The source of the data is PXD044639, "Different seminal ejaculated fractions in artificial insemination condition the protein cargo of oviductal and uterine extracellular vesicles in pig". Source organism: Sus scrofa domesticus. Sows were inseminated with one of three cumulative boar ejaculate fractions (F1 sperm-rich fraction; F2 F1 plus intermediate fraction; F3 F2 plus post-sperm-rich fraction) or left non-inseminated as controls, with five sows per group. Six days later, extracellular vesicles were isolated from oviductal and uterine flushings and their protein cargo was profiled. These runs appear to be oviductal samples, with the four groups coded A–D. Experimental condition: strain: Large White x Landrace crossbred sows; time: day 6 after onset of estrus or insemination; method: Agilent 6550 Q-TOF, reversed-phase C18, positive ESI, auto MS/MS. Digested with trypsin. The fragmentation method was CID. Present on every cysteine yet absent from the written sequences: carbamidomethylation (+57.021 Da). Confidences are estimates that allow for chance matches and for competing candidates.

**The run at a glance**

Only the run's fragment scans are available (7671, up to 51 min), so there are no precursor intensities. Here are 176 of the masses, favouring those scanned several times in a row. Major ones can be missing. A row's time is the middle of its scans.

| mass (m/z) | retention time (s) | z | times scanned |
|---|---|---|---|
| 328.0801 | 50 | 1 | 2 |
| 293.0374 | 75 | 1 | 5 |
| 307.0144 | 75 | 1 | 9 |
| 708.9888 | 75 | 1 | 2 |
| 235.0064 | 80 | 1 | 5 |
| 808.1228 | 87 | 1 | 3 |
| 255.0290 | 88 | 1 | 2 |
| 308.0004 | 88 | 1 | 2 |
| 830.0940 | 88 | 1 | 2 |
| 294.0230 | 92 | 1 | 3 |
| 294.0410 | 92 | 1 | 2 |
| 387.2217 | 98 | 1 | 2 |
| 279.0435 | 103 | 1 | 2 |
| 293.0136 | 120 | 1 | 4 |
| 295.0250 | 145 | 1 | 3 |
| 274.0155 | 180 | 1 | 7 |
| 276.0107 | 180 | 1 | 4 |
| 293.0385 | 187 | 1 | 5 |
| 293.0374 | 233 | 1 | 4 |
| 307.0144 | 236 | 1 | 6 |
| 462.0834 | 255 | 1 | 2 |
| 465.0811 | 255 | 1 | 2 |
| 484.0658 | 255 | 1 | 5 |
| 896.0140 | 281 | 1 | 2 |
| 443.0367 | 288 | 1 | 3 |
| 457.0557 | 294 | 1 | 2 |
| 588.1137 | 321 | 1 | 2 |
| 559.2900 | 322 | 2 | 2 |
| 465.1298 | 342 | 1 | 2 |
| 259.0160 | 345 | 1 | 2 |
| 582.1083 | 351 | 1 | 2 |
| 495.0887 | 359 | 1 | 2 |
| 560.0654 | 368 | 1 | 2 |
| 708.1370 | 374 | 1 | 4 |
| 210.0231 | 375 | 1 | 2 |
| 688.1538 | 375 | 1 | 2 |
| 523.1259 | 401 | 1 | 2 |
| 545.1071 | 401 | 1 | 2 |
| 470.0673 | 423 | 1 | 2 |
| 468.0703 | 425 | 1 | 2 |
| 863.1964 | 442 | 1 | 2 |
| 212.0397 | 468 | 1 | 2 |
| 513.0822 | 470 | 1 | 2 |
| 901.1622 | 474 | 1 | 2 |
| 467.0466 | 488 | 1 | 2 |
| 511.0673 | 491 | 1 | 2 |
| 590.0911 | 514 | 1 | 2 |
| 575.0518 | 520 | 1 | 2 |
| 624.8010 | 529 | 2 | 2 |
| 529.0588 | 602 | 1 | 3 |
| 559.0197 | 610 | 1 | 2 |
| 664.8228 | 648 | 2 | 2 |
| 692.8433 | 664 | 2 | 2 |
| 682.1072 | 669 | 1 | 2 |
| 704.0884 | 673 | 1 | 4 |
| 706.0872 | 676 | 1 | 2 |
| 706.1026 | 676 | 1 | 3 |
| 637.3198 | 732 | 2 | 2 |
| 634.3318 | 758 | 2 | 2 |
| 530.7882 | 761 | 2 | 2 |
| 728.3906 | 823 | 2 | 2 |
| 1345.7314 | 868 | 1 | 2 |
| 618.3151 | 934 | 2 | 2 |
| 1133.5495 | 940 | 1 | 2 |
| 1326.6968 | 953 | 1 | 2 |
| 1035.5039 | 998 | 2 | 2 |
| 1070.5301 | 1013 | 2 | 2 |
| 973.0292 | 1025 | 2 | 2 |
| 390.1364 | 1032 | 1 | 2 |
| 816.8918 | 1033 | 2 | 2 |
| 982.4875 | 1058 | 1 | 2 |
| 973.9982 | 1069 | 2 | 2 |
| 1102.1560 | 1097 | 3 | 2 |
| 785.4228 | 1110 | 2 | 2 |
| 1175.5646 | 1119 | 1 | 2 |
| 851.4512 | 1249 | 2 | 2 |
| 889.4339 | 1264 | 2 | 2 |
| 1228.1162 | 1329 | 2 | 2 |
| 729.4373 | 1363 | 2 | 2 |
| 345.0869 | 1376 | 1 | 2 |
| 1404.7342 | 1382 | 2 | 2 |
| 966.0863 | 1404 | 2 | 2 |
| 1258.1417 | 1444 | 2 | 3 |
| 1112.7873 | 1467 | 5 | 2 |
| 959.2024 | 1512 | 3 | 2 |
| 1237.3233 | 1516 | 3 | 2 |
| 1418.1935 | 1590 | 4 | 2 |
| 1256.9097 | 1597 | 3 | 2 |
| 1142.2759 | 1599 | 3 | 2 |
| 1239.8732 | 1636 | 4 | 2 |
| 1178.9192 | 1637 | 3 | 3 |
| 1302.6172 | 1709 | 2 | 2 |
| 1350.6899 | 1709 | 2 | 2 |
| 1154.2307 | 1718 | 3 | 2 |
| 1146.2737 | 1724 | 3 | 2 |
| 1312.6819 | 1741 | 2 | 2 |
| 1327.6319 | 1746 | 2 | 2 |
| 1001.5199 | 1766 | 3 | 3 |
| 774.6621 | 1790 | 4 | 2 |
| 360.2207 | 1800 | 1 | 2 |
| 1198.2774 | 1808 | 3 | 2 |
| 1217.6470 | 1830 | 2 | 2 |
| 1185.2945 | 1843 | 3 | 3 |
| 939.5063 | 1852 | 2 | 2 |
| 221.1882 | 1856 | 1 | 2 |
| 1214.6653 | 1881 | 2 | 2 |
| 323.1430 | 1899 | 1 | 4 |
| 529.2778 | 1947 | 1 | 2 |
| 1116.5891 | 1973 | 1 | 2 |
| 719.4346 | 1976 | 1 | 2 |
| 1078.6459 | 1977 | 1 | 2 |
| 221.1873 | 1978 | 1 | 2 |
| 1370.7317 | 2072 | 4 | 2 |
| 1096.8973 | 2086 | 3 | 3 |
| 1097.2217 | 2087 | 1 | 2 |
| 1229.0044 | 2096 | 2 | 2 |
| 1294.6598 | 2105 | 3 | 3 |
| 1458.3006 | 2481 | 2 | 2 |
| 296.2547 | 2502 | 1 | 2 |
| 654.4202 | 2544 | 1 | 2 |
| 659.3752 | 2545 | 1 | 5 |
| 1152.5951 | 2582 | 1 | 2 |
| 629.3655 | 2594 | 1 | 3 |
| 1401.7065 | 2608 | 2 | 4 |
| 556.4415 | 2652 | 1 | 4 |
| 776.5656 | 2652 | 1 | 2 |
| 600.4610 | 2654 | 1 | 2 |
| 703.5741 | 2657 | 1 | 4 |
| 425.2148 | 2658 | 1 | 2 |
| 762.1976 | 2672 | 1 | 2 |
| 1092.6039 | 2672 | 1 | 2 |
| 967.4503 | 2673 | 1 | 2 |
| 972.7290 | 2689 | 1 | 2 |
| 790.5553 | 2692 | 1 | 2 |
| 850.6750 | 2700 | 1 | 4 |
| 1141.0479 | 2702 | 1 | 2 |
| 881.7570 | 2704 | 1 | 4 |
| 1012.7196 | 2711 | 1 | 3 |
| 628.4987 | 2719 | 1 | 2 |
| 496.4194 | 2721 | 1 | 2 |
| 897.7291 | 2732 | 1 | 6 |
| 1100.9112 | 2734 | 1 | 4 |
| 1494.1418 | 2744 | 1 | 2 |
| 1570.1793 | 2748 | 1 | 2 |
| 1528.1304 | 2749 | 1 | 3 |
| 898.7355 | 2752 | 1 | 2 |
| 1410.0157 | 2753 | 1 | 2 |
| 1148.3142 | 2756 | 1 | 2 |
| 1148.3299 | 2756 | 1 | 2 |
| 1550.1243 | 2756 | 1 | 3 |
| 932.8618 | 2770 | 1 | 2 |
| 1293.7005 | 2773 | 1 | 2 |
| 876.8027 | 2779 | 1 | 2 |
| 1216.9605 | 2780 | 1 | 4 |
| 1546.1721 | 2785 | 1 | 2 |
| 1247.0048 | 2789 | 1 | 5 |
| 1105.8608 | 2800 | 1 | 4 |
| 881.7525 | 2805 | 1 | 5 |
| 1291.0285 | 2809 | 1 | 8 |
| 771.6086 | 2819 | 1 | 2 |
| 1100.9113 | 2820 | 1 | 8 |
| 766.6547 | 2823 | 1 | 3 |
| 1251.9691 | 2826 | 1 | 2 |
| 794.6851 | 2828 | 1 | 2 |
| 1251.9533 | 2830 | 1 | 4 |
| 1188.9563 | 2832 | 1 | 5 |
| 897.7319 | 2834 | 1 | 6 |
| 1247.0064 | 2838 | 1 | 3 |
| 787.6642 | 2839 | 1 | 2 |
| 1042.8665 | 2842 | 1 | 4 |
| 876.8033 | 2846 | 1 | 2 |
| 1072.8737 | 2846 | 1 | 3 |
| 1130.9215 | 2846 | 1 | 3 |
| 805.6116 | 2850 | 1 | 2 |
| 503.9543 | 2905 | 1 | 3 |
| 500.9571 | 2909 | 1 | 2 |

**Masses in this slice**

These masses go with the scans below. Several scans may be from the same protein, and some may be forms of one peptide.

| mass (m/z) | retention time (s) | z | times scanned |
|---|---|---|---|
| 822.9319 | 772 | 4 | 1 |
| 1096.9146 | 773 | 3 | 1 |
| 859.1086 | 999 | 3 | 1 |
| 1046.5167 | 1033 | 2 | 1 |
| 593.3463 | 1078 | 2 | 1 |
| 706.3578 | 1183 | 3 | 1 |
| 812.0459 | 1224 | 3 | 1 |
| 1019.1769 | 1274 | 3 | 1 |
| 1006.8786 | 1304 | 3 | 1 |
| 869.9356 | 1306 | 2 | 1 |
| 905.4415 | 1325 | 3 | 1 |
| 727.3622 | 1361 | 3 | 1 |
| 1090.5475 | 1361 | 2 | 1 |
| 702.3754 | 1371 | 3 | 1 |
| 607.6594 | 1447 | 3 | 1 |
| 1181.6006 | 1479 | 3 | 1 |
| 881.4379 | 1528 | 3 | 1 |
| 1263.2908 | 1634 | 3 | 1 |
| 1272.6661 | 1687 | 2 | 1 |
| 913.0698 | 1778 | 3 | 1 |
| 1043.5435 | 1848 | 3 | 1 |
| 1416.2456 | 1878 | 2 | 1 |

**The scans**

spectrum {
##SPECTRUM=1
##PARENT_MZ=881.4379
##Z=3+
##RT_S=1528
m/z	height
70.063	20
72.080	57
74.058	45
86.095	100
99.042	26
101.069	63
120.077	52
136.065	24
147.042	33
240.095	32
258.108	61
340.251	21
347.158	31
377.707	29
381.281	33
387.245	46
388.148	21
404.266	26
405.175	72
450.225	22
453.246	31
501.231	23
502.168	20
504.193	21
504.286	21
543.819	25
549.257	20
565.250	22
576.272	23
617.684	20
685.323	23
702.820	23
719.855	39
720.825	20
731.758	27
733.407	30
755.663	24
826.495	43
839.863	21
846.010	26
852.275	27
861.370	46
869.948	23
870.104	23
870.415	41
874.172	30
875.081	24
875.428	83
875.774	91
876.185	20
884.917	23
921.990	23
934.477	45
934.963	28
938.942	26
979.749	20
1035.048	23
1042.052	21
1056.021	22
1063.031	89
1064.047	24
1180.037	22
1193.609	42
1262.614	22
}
Proposed peptides:
1. QEFLGSLEGFVNTLSSAEESLKEK [fairly confident]
From: AAA+ ATPase domain-containing protein (DNAH5, A0A8D2ADW2)
Ions assigned: 72.08: immonium V; 86.10: immonium L/I; 101.07: a1; 240.10: b2-H2O; 258.11: b2; 388.15: b3-NH3; 405.18: b3; 501.23: b4-NH3; 733.41: y6; 869.95: y16++; 875.43: precursor-H2O+++; 875.77: precursor-NH3+++; 934.48: y17++; 1063.03: y20++

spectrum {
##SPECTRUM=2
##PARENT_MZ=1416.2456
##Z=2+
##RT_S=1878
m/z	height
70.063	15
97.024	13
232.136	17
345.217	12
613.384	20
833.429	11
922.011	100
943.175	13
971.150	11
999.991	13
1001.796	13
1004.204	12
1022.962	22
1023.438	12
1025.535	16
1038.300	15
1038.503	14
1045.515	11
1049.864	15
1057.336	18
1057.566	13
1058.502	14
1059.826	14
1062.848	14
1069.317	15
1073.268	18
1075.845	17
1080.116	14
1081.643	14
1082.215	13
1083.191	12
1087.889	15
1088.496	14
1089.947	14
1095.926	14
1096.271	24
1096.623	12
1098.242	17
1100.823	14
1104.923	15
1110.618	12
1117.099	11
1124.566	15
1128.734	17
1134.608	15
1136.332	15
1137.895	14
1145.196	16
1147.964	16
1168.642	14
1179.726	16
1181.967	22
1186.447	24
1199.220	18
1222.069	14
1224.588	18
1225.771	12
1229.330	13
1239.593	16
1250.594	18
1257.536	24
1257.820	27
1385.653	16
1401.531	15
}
Proposed peptides:
1. ALEGGEVVLIENLEESIDPVLGPLLGR [tentative]
From: AAA+ ATPase domain-containing protein (DNAH9, A0A8D1XQ40), if the peptide is right
Ions assigned: 70.06: immonium P; 1080.12: y20-NH3++; 1110.62: b11

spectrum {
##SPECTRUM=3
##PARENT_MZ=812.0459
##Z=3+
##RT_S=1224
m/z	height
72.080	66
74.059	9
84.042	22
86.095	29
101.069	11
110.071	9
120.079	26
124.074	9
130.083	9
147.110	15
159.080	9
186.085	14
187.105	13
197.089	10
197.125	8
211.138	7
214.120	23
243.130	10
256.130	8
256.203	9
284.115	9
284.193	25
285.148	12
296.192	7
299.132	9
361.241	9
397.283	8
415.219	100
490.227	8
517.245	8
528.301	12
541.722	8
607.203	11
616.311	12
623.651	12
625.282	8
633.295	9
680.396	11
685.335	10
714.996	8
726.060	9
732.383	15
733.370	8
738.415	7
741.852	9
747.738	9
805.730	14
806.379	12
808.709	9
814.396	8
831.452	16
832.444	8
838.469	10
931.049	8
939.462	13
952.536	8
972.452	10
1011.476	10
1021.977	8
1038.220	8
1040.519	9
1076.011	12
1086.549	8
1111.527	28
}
Proposed peptides:
1. VNAEGSVDDVFSQVCTHLDTLK [tentative]
From: Adenylate kinase isoenzyme 1 (AK1, P00571), if the peptide is right
Ions assigned: 72.08: immonium V; 74.06: y1++; 84.04: immonium E-H2O; 86.10: immonium L/I; 101.07: immonium Q; 110.07: immonium H; 120.08: immonium F; 130.08: y1-NH3; 147.11: y1; 197.09: b2-NH3; 214.12: b2; 285.15: b3; 361.24: y3; 806.38: precursor-NH3+++; 1086.55: y9

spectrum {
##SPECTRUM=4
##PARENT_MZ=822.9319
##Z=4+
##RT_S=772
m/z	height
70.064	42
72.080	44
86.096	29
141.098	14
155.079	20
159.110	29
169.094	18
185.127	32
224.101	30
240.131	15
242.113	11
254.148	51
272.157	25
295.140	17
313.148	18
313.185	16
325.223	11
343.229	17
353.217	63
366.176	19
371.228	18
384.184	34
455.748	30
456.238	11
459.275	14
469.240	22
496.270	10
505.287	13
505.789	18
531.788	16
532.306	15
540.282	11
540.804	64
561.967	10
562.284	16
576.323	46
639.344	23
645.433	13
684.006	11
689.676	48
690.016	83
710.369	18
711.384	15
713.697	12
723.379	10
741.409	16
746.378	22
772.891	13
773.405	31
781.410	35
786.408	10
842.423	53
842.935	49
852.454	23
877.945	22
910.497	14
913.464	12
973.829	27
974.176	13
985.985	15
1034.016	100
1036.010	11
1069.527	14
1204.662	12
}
Proposed peptides:
1. LASVPSGGAVAVAAAPGSAAPAAGSAPAAAEEKKEEK [fairly confident]
From: Large ribosomal subunit protein P2 (A0A480VEA4)
Ions assigned: 70.06: immonium P; 72.08: immonium V; 86.10: immonium L/I; 185.13: b2; 224.10: PSG-H2O internal; 240.13: AAP internal; 242.11: PSG internal; 254.15: b3-H2O; 272.16: b3; 313.15: APGS internal; 313.19: AVAA internal; 343.23: a4; 353.22: b4-H2O; 371.23: b4; 384.18: PGSAA internal; 469.24: PSGGAV internal; 561.97: y17+++; 689.68: y22+++; 690.02: y22+++ M+1; 773.41: y6-NH3; 842.42: y17++; 877.95: y18++; 910.50: b11; 913.46: y19++; 1034.02: y22++; 1069.53: y23++; 1204.66: b15-H2O

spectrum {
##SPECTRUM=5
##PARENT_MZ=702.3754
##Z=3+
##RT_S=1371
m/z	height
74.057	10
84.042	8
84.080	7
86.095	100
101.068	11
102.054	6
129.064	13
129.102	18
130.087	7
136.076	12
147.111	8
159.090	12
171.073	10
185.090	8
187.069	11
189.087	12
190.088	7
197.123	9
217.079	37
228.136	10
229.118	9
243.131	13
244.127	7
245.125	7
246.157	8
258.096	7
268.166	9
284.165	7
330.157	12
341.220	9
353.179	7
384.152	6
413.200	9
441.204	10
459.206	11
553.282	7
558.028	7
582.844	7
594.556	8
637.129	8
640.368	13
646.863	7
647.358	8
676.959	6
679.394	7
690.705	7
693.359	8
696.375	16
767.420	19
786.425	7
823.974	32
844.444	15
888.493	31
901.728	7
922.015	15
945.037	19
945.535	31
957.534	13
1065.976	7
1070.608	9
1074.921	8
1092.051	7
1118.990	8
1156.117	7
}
Proposed peptides:
1. TDLELQIEGLKEELAYLK [fairly confident]
From: Keratin, type I cytoskeletal 19 (A0A480NN13) (or a close relative)
Ions assigned: 84.08: immonium K-NH3; 86.10: immonium L/I; 102.05: immonium E; 129.10: y1-H2O; 130.09: y1-NH3; 136.08: immonium Y; 147.11: y1; 187.07: EG internal; 189.09: a2; 217.08: b2; 229.12: DL internal; 243.13: LE internal; 441.20: b4-H2O; 459.21: b4; 646.86: y11++; 696.38: precursor-H2O+++; 767.42: y13++; 823.97: y14++; 888.49: y15++; 945.04: y16++; 945.54: y16++ M+1

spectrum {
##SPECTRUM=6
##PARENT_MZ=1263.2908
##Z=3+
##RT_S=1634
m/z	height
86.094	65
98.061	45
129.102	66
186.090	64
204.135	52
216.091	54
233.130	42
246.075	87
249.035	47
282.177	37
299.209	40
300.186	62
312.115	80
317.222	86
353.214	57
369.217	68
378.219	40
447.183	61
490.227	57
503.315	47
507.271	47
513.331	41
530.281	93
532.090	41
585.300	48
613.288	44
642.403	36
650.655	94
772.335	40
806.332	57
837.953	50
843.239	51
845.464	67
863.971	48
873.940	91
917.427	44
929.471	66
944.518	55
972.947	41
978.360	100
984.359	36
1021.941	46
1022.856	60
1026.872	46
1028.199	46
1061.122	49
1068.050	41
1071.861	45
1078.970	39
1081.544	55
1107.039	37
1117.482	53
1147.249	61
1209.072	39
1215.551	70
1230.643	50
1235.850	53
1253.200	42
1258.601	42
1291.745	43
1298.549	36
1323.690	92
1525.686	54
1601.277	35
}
Proposed peptides:
1. M(+15.99)IQTPDADLDVTNIIQAEEPAALATSAFDLNSVLGK [tentative]
From: Aminoacyl tRNA synthase complex-interacting multifunctional protein 2 (AIMP2, A0A8D1QVJ3), if the peptide is right
Ions assigned: 86.09: immonium L/I; 129.10: y1-H2O; 204.14: y2; 233.13: a2; 299.21: y3-H2O; 317.22: y3; 490.23: b4; 503.32: y5; 837.95: y17++; 845.46: y8; 1215.55: b11

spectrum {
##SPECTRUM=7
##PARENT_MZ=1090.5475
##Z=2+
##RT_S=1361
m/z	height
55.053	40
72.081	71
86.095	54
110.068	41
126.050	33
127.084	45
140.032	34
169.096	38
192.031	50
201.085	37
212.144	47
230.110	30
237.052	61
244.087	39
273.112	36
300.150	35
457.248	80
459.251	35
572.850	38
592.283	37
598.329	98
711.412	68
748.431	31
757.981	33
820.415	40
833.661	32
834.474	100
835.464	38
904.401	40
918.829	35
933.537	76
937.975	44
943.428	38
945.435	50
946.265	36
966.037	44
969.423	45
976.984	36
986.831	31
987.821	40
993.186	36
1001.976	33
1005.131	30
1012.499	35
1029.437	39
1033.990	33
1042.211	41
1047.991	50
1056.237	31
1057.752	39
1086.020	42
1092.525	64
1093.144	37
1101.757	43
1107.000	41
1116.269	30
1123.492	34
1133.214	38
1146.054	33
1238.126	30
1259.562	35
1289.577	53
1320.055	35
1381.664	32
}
Proposed peptides:
1. ILFSHLVDYFPEFDGPQR [fairly confident]
From: Guanine nucleotide-binding protein subunit alpha-11 (GNA11, Q2XSV9)
Ions assigned: 72.08: immonium V; 86.10: immonium L/I; 110.07: immonium H; 457.25: y4; 598.33: b5; 711.41: b6; 945.44: y8; 1033.99: y17++

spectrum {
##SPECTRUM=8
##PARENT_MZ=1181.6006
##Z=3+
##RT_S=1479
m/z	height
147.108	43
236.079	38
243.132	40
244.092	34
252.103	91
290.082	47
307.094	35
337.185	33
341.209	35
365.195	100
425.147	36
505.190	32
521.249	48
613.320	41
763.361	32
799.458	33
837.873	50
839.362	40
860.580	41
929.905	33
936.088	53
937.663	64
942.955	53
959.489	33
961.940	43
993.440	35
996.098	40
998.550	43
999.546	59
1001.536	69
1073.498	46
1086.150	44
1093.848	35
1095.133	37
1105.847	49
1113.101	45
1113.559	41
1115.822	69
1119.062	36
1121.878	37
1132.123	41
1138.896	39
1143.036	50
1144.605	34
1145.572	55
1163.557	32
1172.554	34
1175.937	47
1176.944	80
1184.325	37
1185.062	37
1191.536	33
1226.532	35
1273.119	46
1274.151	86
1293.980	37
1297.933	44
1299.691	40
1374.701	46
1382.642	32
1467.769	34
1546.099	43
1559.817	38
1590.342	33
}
Proposed peptides:
1. NHLEDSLSLGRPLLIEDVGEELDPALDNVLEK [tentative]
From: AAA+ ATPase domain-containing protein (DNAH5, A0A8D2ADW2), if the peptide is right
Ions assigned: 365.20: b3; 942.96: y17++; 998.55: y9; 1001.54: b18++; 1113.56: y10; 1175.94: precursor-NH3+++; 1273.12: b23++; 1467.77: y27++

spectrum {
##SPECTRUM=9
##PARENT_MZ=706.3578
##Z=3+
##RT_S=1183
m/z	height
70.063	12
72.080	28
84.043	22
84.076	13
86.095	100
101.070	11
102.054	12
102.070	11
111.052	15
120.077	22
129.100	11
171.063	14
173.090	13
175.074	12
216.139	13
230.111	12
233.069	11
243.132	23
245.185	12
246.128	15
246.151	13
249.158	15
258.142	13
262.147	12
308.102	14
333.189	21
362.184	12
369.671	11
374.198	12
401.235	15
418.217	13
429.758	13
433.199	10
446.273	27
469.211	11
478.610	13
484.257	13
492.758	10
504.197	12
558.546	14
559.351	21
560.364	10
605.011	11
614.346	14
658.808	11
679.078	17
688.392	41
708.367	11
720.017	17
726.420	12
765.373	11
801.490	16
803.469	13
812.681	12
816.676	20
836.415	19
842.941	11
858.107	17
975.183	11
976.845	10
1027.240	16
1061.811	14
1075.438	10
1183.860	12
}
Proposed peptides:
1. EAIKGAGTDEACLIEILASR [fairly confident]
From: Annexin (A0A480XZU6)
Ions assigned: 84.04: immonium E-H2O; 86.10: immonium L/I; 102.05: a1; 173.09: a2; 230.11: AGT internal; 262.15: y2; 333.19: y3; 446.27: y4; 559.35: y5; 658.81: b13++; 688.39: y6; 765.37: y14-H2O++; 801.49: y7; 836.42: b16++

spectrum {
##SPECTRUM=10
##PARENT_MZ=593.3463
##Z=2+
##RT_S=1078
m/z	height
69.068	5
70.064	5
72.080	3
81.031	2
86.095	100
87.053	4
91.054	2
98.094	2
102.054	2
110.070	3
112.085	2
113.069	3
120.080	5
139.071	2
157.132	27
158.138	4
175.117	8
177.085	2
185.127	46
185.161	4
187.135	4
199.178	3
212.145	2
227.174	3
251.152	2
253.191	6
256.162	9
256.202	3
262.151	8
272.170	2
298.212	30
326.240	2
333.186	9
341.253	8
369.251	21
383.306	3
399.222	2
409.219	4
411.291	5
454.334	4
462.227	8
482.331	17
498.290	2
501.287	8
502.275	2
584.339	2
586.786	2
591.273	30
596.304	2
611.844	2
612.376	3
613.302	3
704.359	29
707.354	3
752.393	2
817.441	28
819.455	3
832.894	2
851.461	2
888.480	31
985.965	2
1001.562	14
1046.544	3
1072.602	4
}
Proposed peptides:
1. IAIALLEEASR [confident]
From: Choline transporter-like protein 4 (SLC44A4, A5PF08)
Ions assigned: 86.10: immonium L/I; 102.05: immonium E; 157.13: a2; 175.12: y1; 185.13: b2; 199.18: LL-CO internal; 227.17: LL internal; 262.15: y2; 298.21: b3; 333.19: y3; 341.25: a4; 369.25: b4; 409.22: y7++; 462.23: y4; 482.33: b5; 501.29: y9++; 584.34: precursor-H2O++; 591.27: y5; 704.36: y6; 817.44: y7; 888.48: y8; 1001.56: y9; 1072.60: y10

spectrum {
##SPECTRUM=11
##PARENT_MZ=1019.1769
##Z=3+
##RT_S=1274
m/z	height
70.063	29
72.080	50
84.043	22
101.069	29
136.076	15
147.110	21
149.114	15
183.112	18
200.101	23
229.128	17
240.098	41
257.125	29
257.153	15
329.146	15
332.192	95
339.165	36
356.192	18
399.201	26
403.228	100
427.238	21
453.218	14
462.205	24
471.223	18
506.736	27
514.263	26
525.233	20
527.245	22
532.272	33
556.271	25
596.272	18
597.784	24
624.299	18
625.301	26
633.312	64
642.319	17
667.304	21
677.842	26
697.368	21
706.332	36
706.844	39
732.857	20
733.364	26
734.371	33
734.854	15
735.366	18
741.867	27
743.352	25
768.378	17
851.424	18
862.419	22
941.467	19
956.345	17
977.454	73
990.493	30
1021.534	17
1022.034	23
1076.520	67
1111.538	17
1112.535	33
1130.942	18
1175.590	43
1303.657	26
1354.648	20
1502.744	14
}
Proposed peptides:
1. QQVEGAAQEAVTAAGAAAQQVVDQTTEAGQK [confident]
From: Adiposis regulatory factor (ADIRF, A0A8D1K8D8)
Ions assigned: 72.08: immonium V; 101.07: a1; 147.11: y1; 200.10: AQ internal; 229.13: a2; 240.10: b2-NH3; 257.13: b2; 329.15: AQE internal; 332.19: y3; 339.17: b3-NH3; 356.19: b3; 399.20: AAQQ internal; 403.23: y4; 514.26: y5-H2O; 525.23: b5-NH3; 532.27: y5; 596.27: b6-NH3; 633.31: y6; 667.30: b7-NH3; 734.37: y7; 743.35: y14-NH3++; 851.42: y17++; 862.42: y8; 977.45: y9; 1076.52: y10; 1111.54: b11; 1175.59: y11; 1303.66: y12; 1354.65: b14; 1502.74: y14

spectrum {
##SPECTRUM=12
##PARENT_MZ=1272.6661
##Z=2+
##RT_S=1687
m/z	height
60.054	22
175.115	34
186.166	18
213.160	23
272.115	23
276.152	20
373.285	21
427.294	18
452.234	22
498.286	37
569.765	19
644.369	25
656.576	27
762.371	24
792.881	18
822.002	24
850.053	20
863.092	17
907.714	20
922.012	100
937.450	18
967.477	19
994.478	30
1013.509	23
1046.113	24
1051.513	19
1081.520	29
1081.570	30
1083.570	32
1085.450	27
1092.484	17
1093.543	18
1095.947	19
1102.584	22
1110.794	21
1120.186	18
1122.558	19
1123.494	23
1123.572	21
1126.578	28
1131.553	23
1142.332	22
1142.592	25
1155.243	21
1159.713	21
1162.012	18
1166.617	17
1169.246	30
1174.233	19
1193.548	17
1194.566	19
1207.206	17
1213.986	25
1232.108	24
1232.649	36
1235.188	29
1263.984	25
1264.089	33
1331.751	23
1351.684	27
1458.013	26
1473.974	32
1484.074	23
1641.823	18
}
Proposed peptides:
1. LVGDVLLATAFLSYSGPFNQEFR [tentative]
From: AAA+ ATPase domain-containing protein (DNAH5, A0A8D2ADW2), if the peptide is right
Ions assigned: 213.16: b2; 937.45: y7; 994.48: y8; 1081.52: y9

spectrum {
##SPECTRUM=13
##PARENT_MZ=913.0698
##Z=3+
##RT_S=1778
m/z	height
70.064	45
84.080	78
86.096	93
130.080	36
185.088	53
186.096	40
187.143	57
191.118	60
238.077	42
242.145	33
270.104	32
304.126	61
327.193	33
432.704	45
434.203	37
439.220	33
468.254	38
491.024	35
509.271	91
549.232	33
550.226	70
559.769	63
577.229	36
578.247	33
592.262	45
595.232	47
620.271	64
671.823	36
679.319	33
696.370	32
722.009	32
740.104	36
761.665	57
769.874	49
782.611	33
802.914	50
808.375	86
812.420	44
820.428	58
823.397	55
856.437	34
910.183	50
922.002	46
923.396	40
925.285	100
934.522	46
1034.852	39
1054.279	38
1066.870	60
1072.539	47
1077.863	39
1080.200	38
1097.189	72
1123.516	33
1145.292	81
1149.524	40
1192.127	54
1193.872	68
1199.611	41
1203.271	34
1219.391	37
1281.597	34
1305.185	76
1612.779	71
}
Proposed peptides: unknown

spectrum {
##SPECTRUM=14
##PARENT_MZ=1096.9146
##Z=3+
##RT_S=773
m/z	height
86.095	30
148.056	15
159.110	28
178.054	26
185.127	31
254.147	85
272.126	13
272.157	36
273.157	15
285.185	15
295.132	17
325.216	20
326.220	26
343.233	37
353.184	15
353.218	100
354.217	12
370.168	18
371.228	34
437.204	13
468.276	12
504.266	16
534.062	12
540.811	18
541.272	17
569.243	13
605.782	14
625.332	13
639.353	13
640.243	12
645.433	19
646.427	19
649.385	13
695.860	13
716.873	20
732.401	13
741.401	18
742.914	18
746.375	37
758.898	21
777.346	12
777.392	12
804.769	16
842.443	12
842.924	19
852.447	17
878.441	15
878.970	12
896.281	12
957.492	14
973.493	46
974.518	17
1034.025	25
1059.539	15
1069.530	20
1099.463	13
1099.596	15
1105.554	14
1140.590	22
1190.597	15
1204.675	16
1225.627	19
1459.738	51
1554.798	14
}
The same neutral mass as scan 4, at another charge and at about the same time. Recurring here: scan 4's b2, b3, b4, y22++ and y23++.
Proposed peptides:
1. LASVPSGGAVAVAAAPGSAAPAAGSAPAAAEEKKEEK [fairly confident]
From: Large ribosomal subunit protein P2 (A0A480VEA4)
Ions assigned: 86.10: immonium L/I; 185.13: b2; 254.15: b3-H2O; 272.16: b3; 343.23: a4; 353.22: b4-H2O; 370.17: PSGGA internal; 371.23: b4; 468.28: b5; 842.44: y17++; 973.49: y8-NH3; 1034.03: y22++; 1069.53: y23++; 1140.59: y25++; 1204.68: b15-H2O; 1225.63: y27++; 1459.74: y33++

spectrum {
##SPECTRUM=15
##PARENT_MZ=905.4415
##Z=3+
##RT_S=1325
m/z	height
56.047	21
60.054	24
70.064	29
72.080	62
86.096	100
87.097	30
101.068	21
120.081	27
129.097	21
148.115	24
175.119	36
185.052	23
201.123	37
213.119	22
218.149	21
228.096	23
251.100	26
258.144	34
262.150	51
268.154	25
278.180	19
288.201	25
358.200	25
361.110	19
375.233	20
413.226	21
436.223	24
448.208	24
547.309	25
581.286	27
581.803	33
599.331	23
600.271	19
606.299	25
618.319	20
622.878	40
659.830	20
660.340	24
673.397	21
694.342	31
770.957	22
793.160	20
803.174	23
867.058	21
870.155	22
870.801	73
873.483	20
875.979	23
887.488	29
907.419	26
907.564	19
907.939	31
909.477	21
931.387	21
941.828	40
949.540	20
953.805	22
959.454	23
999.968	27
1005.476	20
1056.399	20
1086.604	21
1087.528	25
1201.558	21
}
Proposed peptides:
1. ETPLKPLPVEALCDFESDQGLISR [tentative]
2. CPPIGM(+15.99)ESHRIEDNQIRASSMLR isolated at M+1 [doubtful]
From: Periplakin (PPL, F1RK90), if the peptide is right
Ions assigned (top candidate): 70.06: immonium P; 72.08: immonium V; 86.10: immonium L/I; 120.08: immonium F; 175.12: y1; 262.15: y2; 375.23: y3; 673.40: y6; 959.45: y17-H2O++; 1086.60: b10-H2O

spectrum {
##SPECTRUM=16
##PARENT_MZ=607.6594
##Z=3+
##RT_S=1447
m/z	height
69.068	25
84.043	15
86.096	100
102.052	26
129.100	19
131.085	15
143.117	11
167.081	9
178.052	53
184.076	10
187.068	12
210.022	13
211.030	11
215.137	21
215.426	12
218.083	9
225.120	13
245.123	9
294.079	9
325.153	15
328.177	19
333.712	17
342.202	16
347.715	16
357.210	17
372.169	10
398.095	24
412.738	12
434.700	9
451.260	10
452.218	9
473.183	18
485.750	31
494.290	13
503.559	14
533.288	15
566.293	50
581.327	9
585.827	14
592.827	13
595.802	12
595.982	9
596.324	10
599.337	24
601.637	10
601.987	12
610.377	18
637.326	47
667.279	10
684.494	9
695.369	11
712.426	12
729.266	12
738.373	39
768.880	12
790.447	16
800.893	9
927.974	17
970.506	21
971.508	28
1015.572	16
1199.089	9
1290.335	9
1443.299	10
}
Proposed peptides:
1. EIKDIIEEITADYIR [confident]
From: IQ motif containing GTPase activating protein 2 (IQGAP2, A0A8D2A983)
Ions assigned: 84.04: immonium E-H2O; 86.10: immonium L/I; 215.14: a2; 225.12: b2-H2O; 342.20: DII internal; 347.72: b6-H2O++; 357.21: IKD internal; 451.26: y3; 485.75: b8++; 533.29: b9-H2O++; 566.29: y4; 581.33: b5-H2O; 592.83: b10++; 599.34: b5; 601.99: precursor-NH3+++; 637.33: y5; 712.43: b6; 738.37: y6; 970.51: b8

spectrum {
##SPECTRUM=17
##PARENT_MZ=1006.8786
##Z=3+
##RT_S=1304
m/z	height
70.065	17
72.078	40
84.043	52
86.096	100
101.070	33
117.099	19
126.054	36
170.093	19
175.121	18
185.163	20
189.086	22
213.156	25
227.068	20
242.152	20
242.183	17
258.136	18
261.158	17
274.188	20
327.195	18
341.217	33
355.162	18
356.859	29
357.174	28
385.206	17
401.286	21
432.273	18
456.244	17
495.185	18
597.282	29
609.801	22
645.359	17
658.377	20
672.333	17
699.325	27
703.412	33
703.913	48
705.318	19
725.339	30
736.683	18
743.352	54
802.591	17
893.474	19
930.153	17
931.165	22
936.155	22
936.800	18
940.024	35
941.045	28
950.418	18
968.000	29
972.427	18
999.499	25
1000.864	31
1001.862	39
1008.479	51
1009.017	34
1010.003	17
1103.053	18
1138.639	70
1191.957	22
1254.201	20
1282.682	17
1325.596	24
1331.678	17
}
Proposed peptides:
1. LVQDGTEPSTLPFLDPNARPLVPEVSVK [tentative]
From: Multifunctional protein CAD (A0A480YGC3), if the peptide is right
Ions assigned: 70.07: immonium P; 72.08: immonium V; 84.04: immonium E-H2O; 86.10: immonium L/I; 101.07: immonium Q; 185.16: a2; 213.16: b2; 341.22: b3; 456.24: b4; 597.28: b6-NH3; 658.38: y6; 703.41: y13++; 703.91: y13++ M+1; 725.34: b7-H2O; 743.35: b7; 893.47: y25+++; 936.16: y26+++; 1000.86: precursor-H2O+++; 1138.64: y21++

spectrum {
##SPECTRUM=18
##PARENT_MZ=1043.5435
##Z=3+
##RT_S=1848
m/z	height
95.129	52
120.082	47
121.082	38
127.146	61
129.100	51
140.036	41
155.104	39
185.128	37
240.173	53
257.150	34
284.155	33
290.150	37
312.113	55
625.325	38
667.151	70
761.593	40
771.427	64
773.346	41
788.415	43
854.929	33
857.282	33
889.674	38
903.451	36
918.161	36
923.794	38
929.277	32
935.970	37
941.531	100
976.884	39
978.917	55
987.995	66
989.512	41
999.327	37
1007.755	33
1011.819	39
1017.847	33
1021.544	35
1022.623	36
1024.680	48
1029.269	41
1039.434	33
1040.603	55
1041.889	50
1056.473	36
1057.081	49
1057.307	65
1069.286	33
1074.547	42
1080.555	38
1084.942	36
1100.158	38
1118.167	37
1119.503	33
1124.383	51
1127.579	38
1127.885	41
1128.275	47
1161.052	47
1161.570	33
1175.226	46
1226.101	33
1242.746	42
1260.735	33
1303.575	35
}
Proposed peptides:
1. AFALVSQAYTSIVADDFAAFVGLPVEEAVK [tentative]
From: COP9 signalosome complex subunit 8 (A0A8D1RF58), if the peptide is right
Ions assigned: 120.08: immonium F; 290.15: b3; 771.43: y7; 941.53: y9; 1040.60: y10; 1080.56: y21-H2O++

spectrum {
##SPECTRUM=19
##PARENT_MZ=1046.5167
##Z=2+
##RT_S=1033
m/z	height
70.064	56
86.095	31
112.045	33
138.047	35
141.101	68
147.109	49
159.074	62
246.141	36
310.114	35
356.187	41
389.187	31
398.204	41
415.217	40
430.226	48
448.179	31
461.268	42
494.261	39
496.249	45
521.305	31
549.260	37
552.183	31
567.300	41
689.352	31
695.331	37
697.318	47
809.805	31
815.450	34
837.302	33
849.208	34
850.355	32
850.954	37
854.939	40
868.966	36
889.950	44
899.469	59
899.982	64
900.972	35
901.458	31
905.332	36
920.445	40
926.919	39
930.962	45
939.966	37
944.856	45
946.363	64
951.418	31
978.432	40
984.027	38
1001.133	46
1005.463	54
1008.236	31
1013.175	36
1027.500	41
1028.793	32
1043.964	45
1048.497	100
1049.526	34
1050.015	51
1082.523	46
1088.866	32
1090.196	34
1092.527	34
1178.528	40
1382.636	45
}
Proposed peptides:
1. NPNAVLTSVDDSLAQEYQK [tentative]
From: IQ motif containing GTPase activating protein 2 (IQGAP2, A0A8D2A983), if the peptide is right
Ions assigned: 70.06: immonium P; 86.10: immonium L/I; 496.25: b5; 549.26: y4-H2O; 695.33: y5; 1178.53: y10-H2O; 1382.64: y12

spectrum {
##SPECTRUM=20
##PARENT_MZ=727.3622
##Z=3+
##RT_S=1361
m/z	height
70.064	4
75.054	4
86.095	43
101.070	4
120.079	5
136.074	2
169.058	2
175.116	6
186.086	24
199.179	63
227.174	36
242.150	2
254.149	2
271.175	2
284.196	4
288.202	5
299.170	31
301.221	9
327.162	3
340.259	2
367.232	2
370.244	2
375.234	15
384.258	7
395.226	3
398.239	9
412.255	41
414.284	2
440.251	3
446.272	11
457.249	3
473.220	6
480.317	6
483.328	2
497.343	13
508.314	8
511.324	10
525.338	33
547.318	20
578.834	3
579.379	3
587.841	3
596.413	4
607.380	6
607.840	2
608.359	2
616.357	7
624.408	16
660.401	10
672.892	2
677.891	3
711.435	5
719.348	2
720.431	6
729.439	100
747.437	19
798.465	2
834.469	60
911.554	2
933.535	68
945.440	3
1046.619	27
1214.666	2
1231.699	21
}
Proposed peptides:
1. ILFSHLVDYFPEFDGPQR [fairly confident]
From: Guanine nucleotide-binding protein subunit alpha-11 (GNA11, Q2XSV9)
Ions assigned: 70.06: immonium P; 86.10: immonium L/I; 101.07: immonium Q; 120.08: immonium F; 136.07: immonium Y; 175.12: y1; 199.18: a2; 227.17: b2; 457.25: y4; 473.22: y8++; 719.35: y6; 945.44: y8

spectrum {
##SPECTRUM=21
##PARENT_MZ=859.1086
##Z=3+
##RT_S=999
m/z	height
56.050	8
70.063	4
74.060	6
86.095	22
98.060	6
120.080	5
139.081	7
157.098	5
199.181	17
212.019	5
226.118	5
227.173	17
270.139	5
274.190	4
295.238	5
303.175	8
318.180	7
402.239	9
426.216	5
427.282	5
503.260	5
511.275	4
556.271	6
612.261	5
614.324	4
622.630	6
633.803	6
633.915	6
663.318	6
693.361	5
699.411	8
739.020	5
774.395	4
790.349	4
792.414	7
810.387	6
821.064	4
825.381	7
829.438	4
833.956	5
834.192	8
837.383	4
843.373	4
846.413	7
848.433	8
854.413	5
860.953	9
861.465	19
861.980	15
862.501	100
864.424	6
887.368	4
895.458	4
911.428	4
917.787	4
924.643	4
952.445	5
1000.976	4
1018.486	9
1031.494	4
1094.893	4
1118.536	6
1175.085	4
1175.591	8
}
Proposed peptides:
1. LLISLSQGNRDESTNVDM(+15.99)ALVQR [fairly confident]
From: Annexin (A0A480XZU6)
Ions assigned: 74.06: immonium T; 86.10: immonium L/I; 199.18: a2; 227.17: b2; 303.18: y2; 402.24: y3; 848.43: y7; 1018.49: y18++; 1118.54: y20++; 1175.09: y21++; 1175.59: y21++ M+1

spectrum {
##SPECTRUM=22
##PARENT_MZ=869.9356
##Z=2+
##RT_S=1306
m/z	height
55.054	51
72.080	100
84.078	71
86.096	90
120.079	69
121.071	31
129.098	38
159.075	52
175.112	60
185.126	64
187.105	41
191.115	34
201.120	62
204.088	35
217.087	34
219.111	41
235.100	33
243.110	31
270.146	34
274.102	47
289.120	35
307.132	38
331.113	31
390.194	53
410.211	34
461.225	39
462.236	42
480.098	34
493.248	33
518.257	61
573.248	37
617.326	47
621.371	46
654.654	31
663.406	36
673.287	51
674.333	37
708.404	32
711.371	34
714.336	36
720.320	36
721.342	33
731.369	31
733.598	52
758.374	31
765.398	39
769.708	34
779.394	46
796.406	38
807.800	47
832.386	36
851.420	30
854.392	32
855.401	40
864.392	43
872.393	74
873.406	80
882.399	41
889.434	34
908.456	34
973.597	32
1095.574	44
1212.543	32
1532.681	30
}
Proposed peptides:
1. ALSDADAFLAFVGADQK [fairly confident]
From: Exportin-5 (A0A8D1AZF2)
Ions assigned: 72.08: immonium V; 86.10: immonium L/I; 120.08: immonium F; 185.13: b2; 274.10: SDA internal; 390.19: y3; 461.23: y4; 518.26: y5; 573.25: b6; 617.33: y6; 1095.57: y10

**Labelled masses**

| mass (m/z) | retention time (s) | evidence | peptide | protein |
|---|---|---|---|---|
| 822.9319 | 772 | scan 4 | LASVPSGGAVAVAAAPGSAAPAAGSAPAAAEEKKEEK | Large ribosomal subunit protein P2 (A0A480VEA4) |
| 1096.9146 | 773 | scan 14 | LASVPSGGAVAVAAAPGSAAPAAGSAPAAAEEKKEEK | Large ribosomal subunit protein P2 (A0A480VEA4) |
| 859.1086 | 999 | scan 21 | LLISLSQGNRDESTNVDM(+15.99)ALVQR | Annexin (A0A480XZU6) |
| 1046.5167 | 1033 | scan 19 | NPNAVLTSVDDSLAQEYQK (uncertain) | IQGAP2, if the peptide is right |
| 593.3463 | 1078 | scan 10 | IAIALLEEASR | SLC44A4 |
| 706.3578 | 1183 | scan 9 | EAIKGAGTDEACLIEILASR | Annexin (A0A480XZU6) |
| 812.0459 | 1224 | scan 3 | VNAEGSVDDVFSQVCTHLDTLK (uncertain) | AK1, if the peptide is right |
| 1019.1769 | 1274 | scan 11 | QQVEGAAQEAVTAAGAAAQQVVDQTTEAGQK | ADIRF |
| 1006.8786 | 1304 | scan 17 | LVQDGTEPSTLPFLDPNARPLVPEVSVK (uncertain) | Multifunctional protein CAD (A0A480YGC3), if the peptide is right |
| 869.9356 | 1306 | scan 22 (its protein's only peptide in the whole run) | ALSDADAFLAFVGADQK | Exportin-5 (A0A8D1AZF2) (rests on one peptide) |
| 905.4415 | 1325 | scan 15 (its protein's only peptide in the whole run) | ETPLKPLPVEALCDFESDQGLISR (uncertain) | PPL, if the peptide is right (rests on one peptide) |
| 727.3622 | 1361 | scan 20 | ILFSHLVDYFPEFDGPQR | GNA11 |
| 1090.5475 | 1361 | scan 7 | ILFSHLVDYFPEFDGPQR | GNA11 |
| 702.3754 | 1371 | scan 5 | TDLELQIEGLKEELAYLK | Keratin, type I cytoskeletal 19 (A0A480NN13) (or a close relative) |
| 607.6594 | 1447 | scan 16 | EIKDIIEEITADYIR | IQGAP2 |
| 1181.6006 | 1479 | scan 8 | NHLEDSLSLGRPLLIEDVGEELDPALDNVLEK (uncertain) | DNAH5, if the peptide is right |
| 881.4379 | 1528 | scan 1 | QEFLGSLEGFVNTLSSAEESLKEK | DNAH5 |
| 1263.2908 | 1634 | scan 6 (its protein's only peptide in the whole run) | M(+15.99)IQTPDADLDVTNIIQAEEPAALATSAFDLNSVLGK (uncertain) | AIMP2, if the peptide is right (rests on one peptide) |
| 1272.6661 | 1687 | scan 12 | LVGDVLLATAFLSYSGPFNQEFR (uncertain) | DNAH5, if the peptide is right |
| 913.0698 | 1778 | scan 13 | unknown | - |
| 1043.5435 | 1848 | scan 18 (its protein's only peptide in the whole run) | AFALVSQAYTSIVADDFAAFVGLPVEEAVK (uncertain) | COP9 signalosome complex subunit 8 (A0A8D1RF58), if the peptide is right (rests on one peptide) |
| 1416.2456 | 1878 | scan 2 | ALEGGEVVLIENLEESIDPVLGPLLGR (uncertain) | DNAH9, if the peptide is right |

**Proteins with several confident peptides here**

- Scans 9 and 21: 2 peptides of Annexin (A0A480XZU6). These scans cover residues 362-381 and 416-438 of its 584 residues.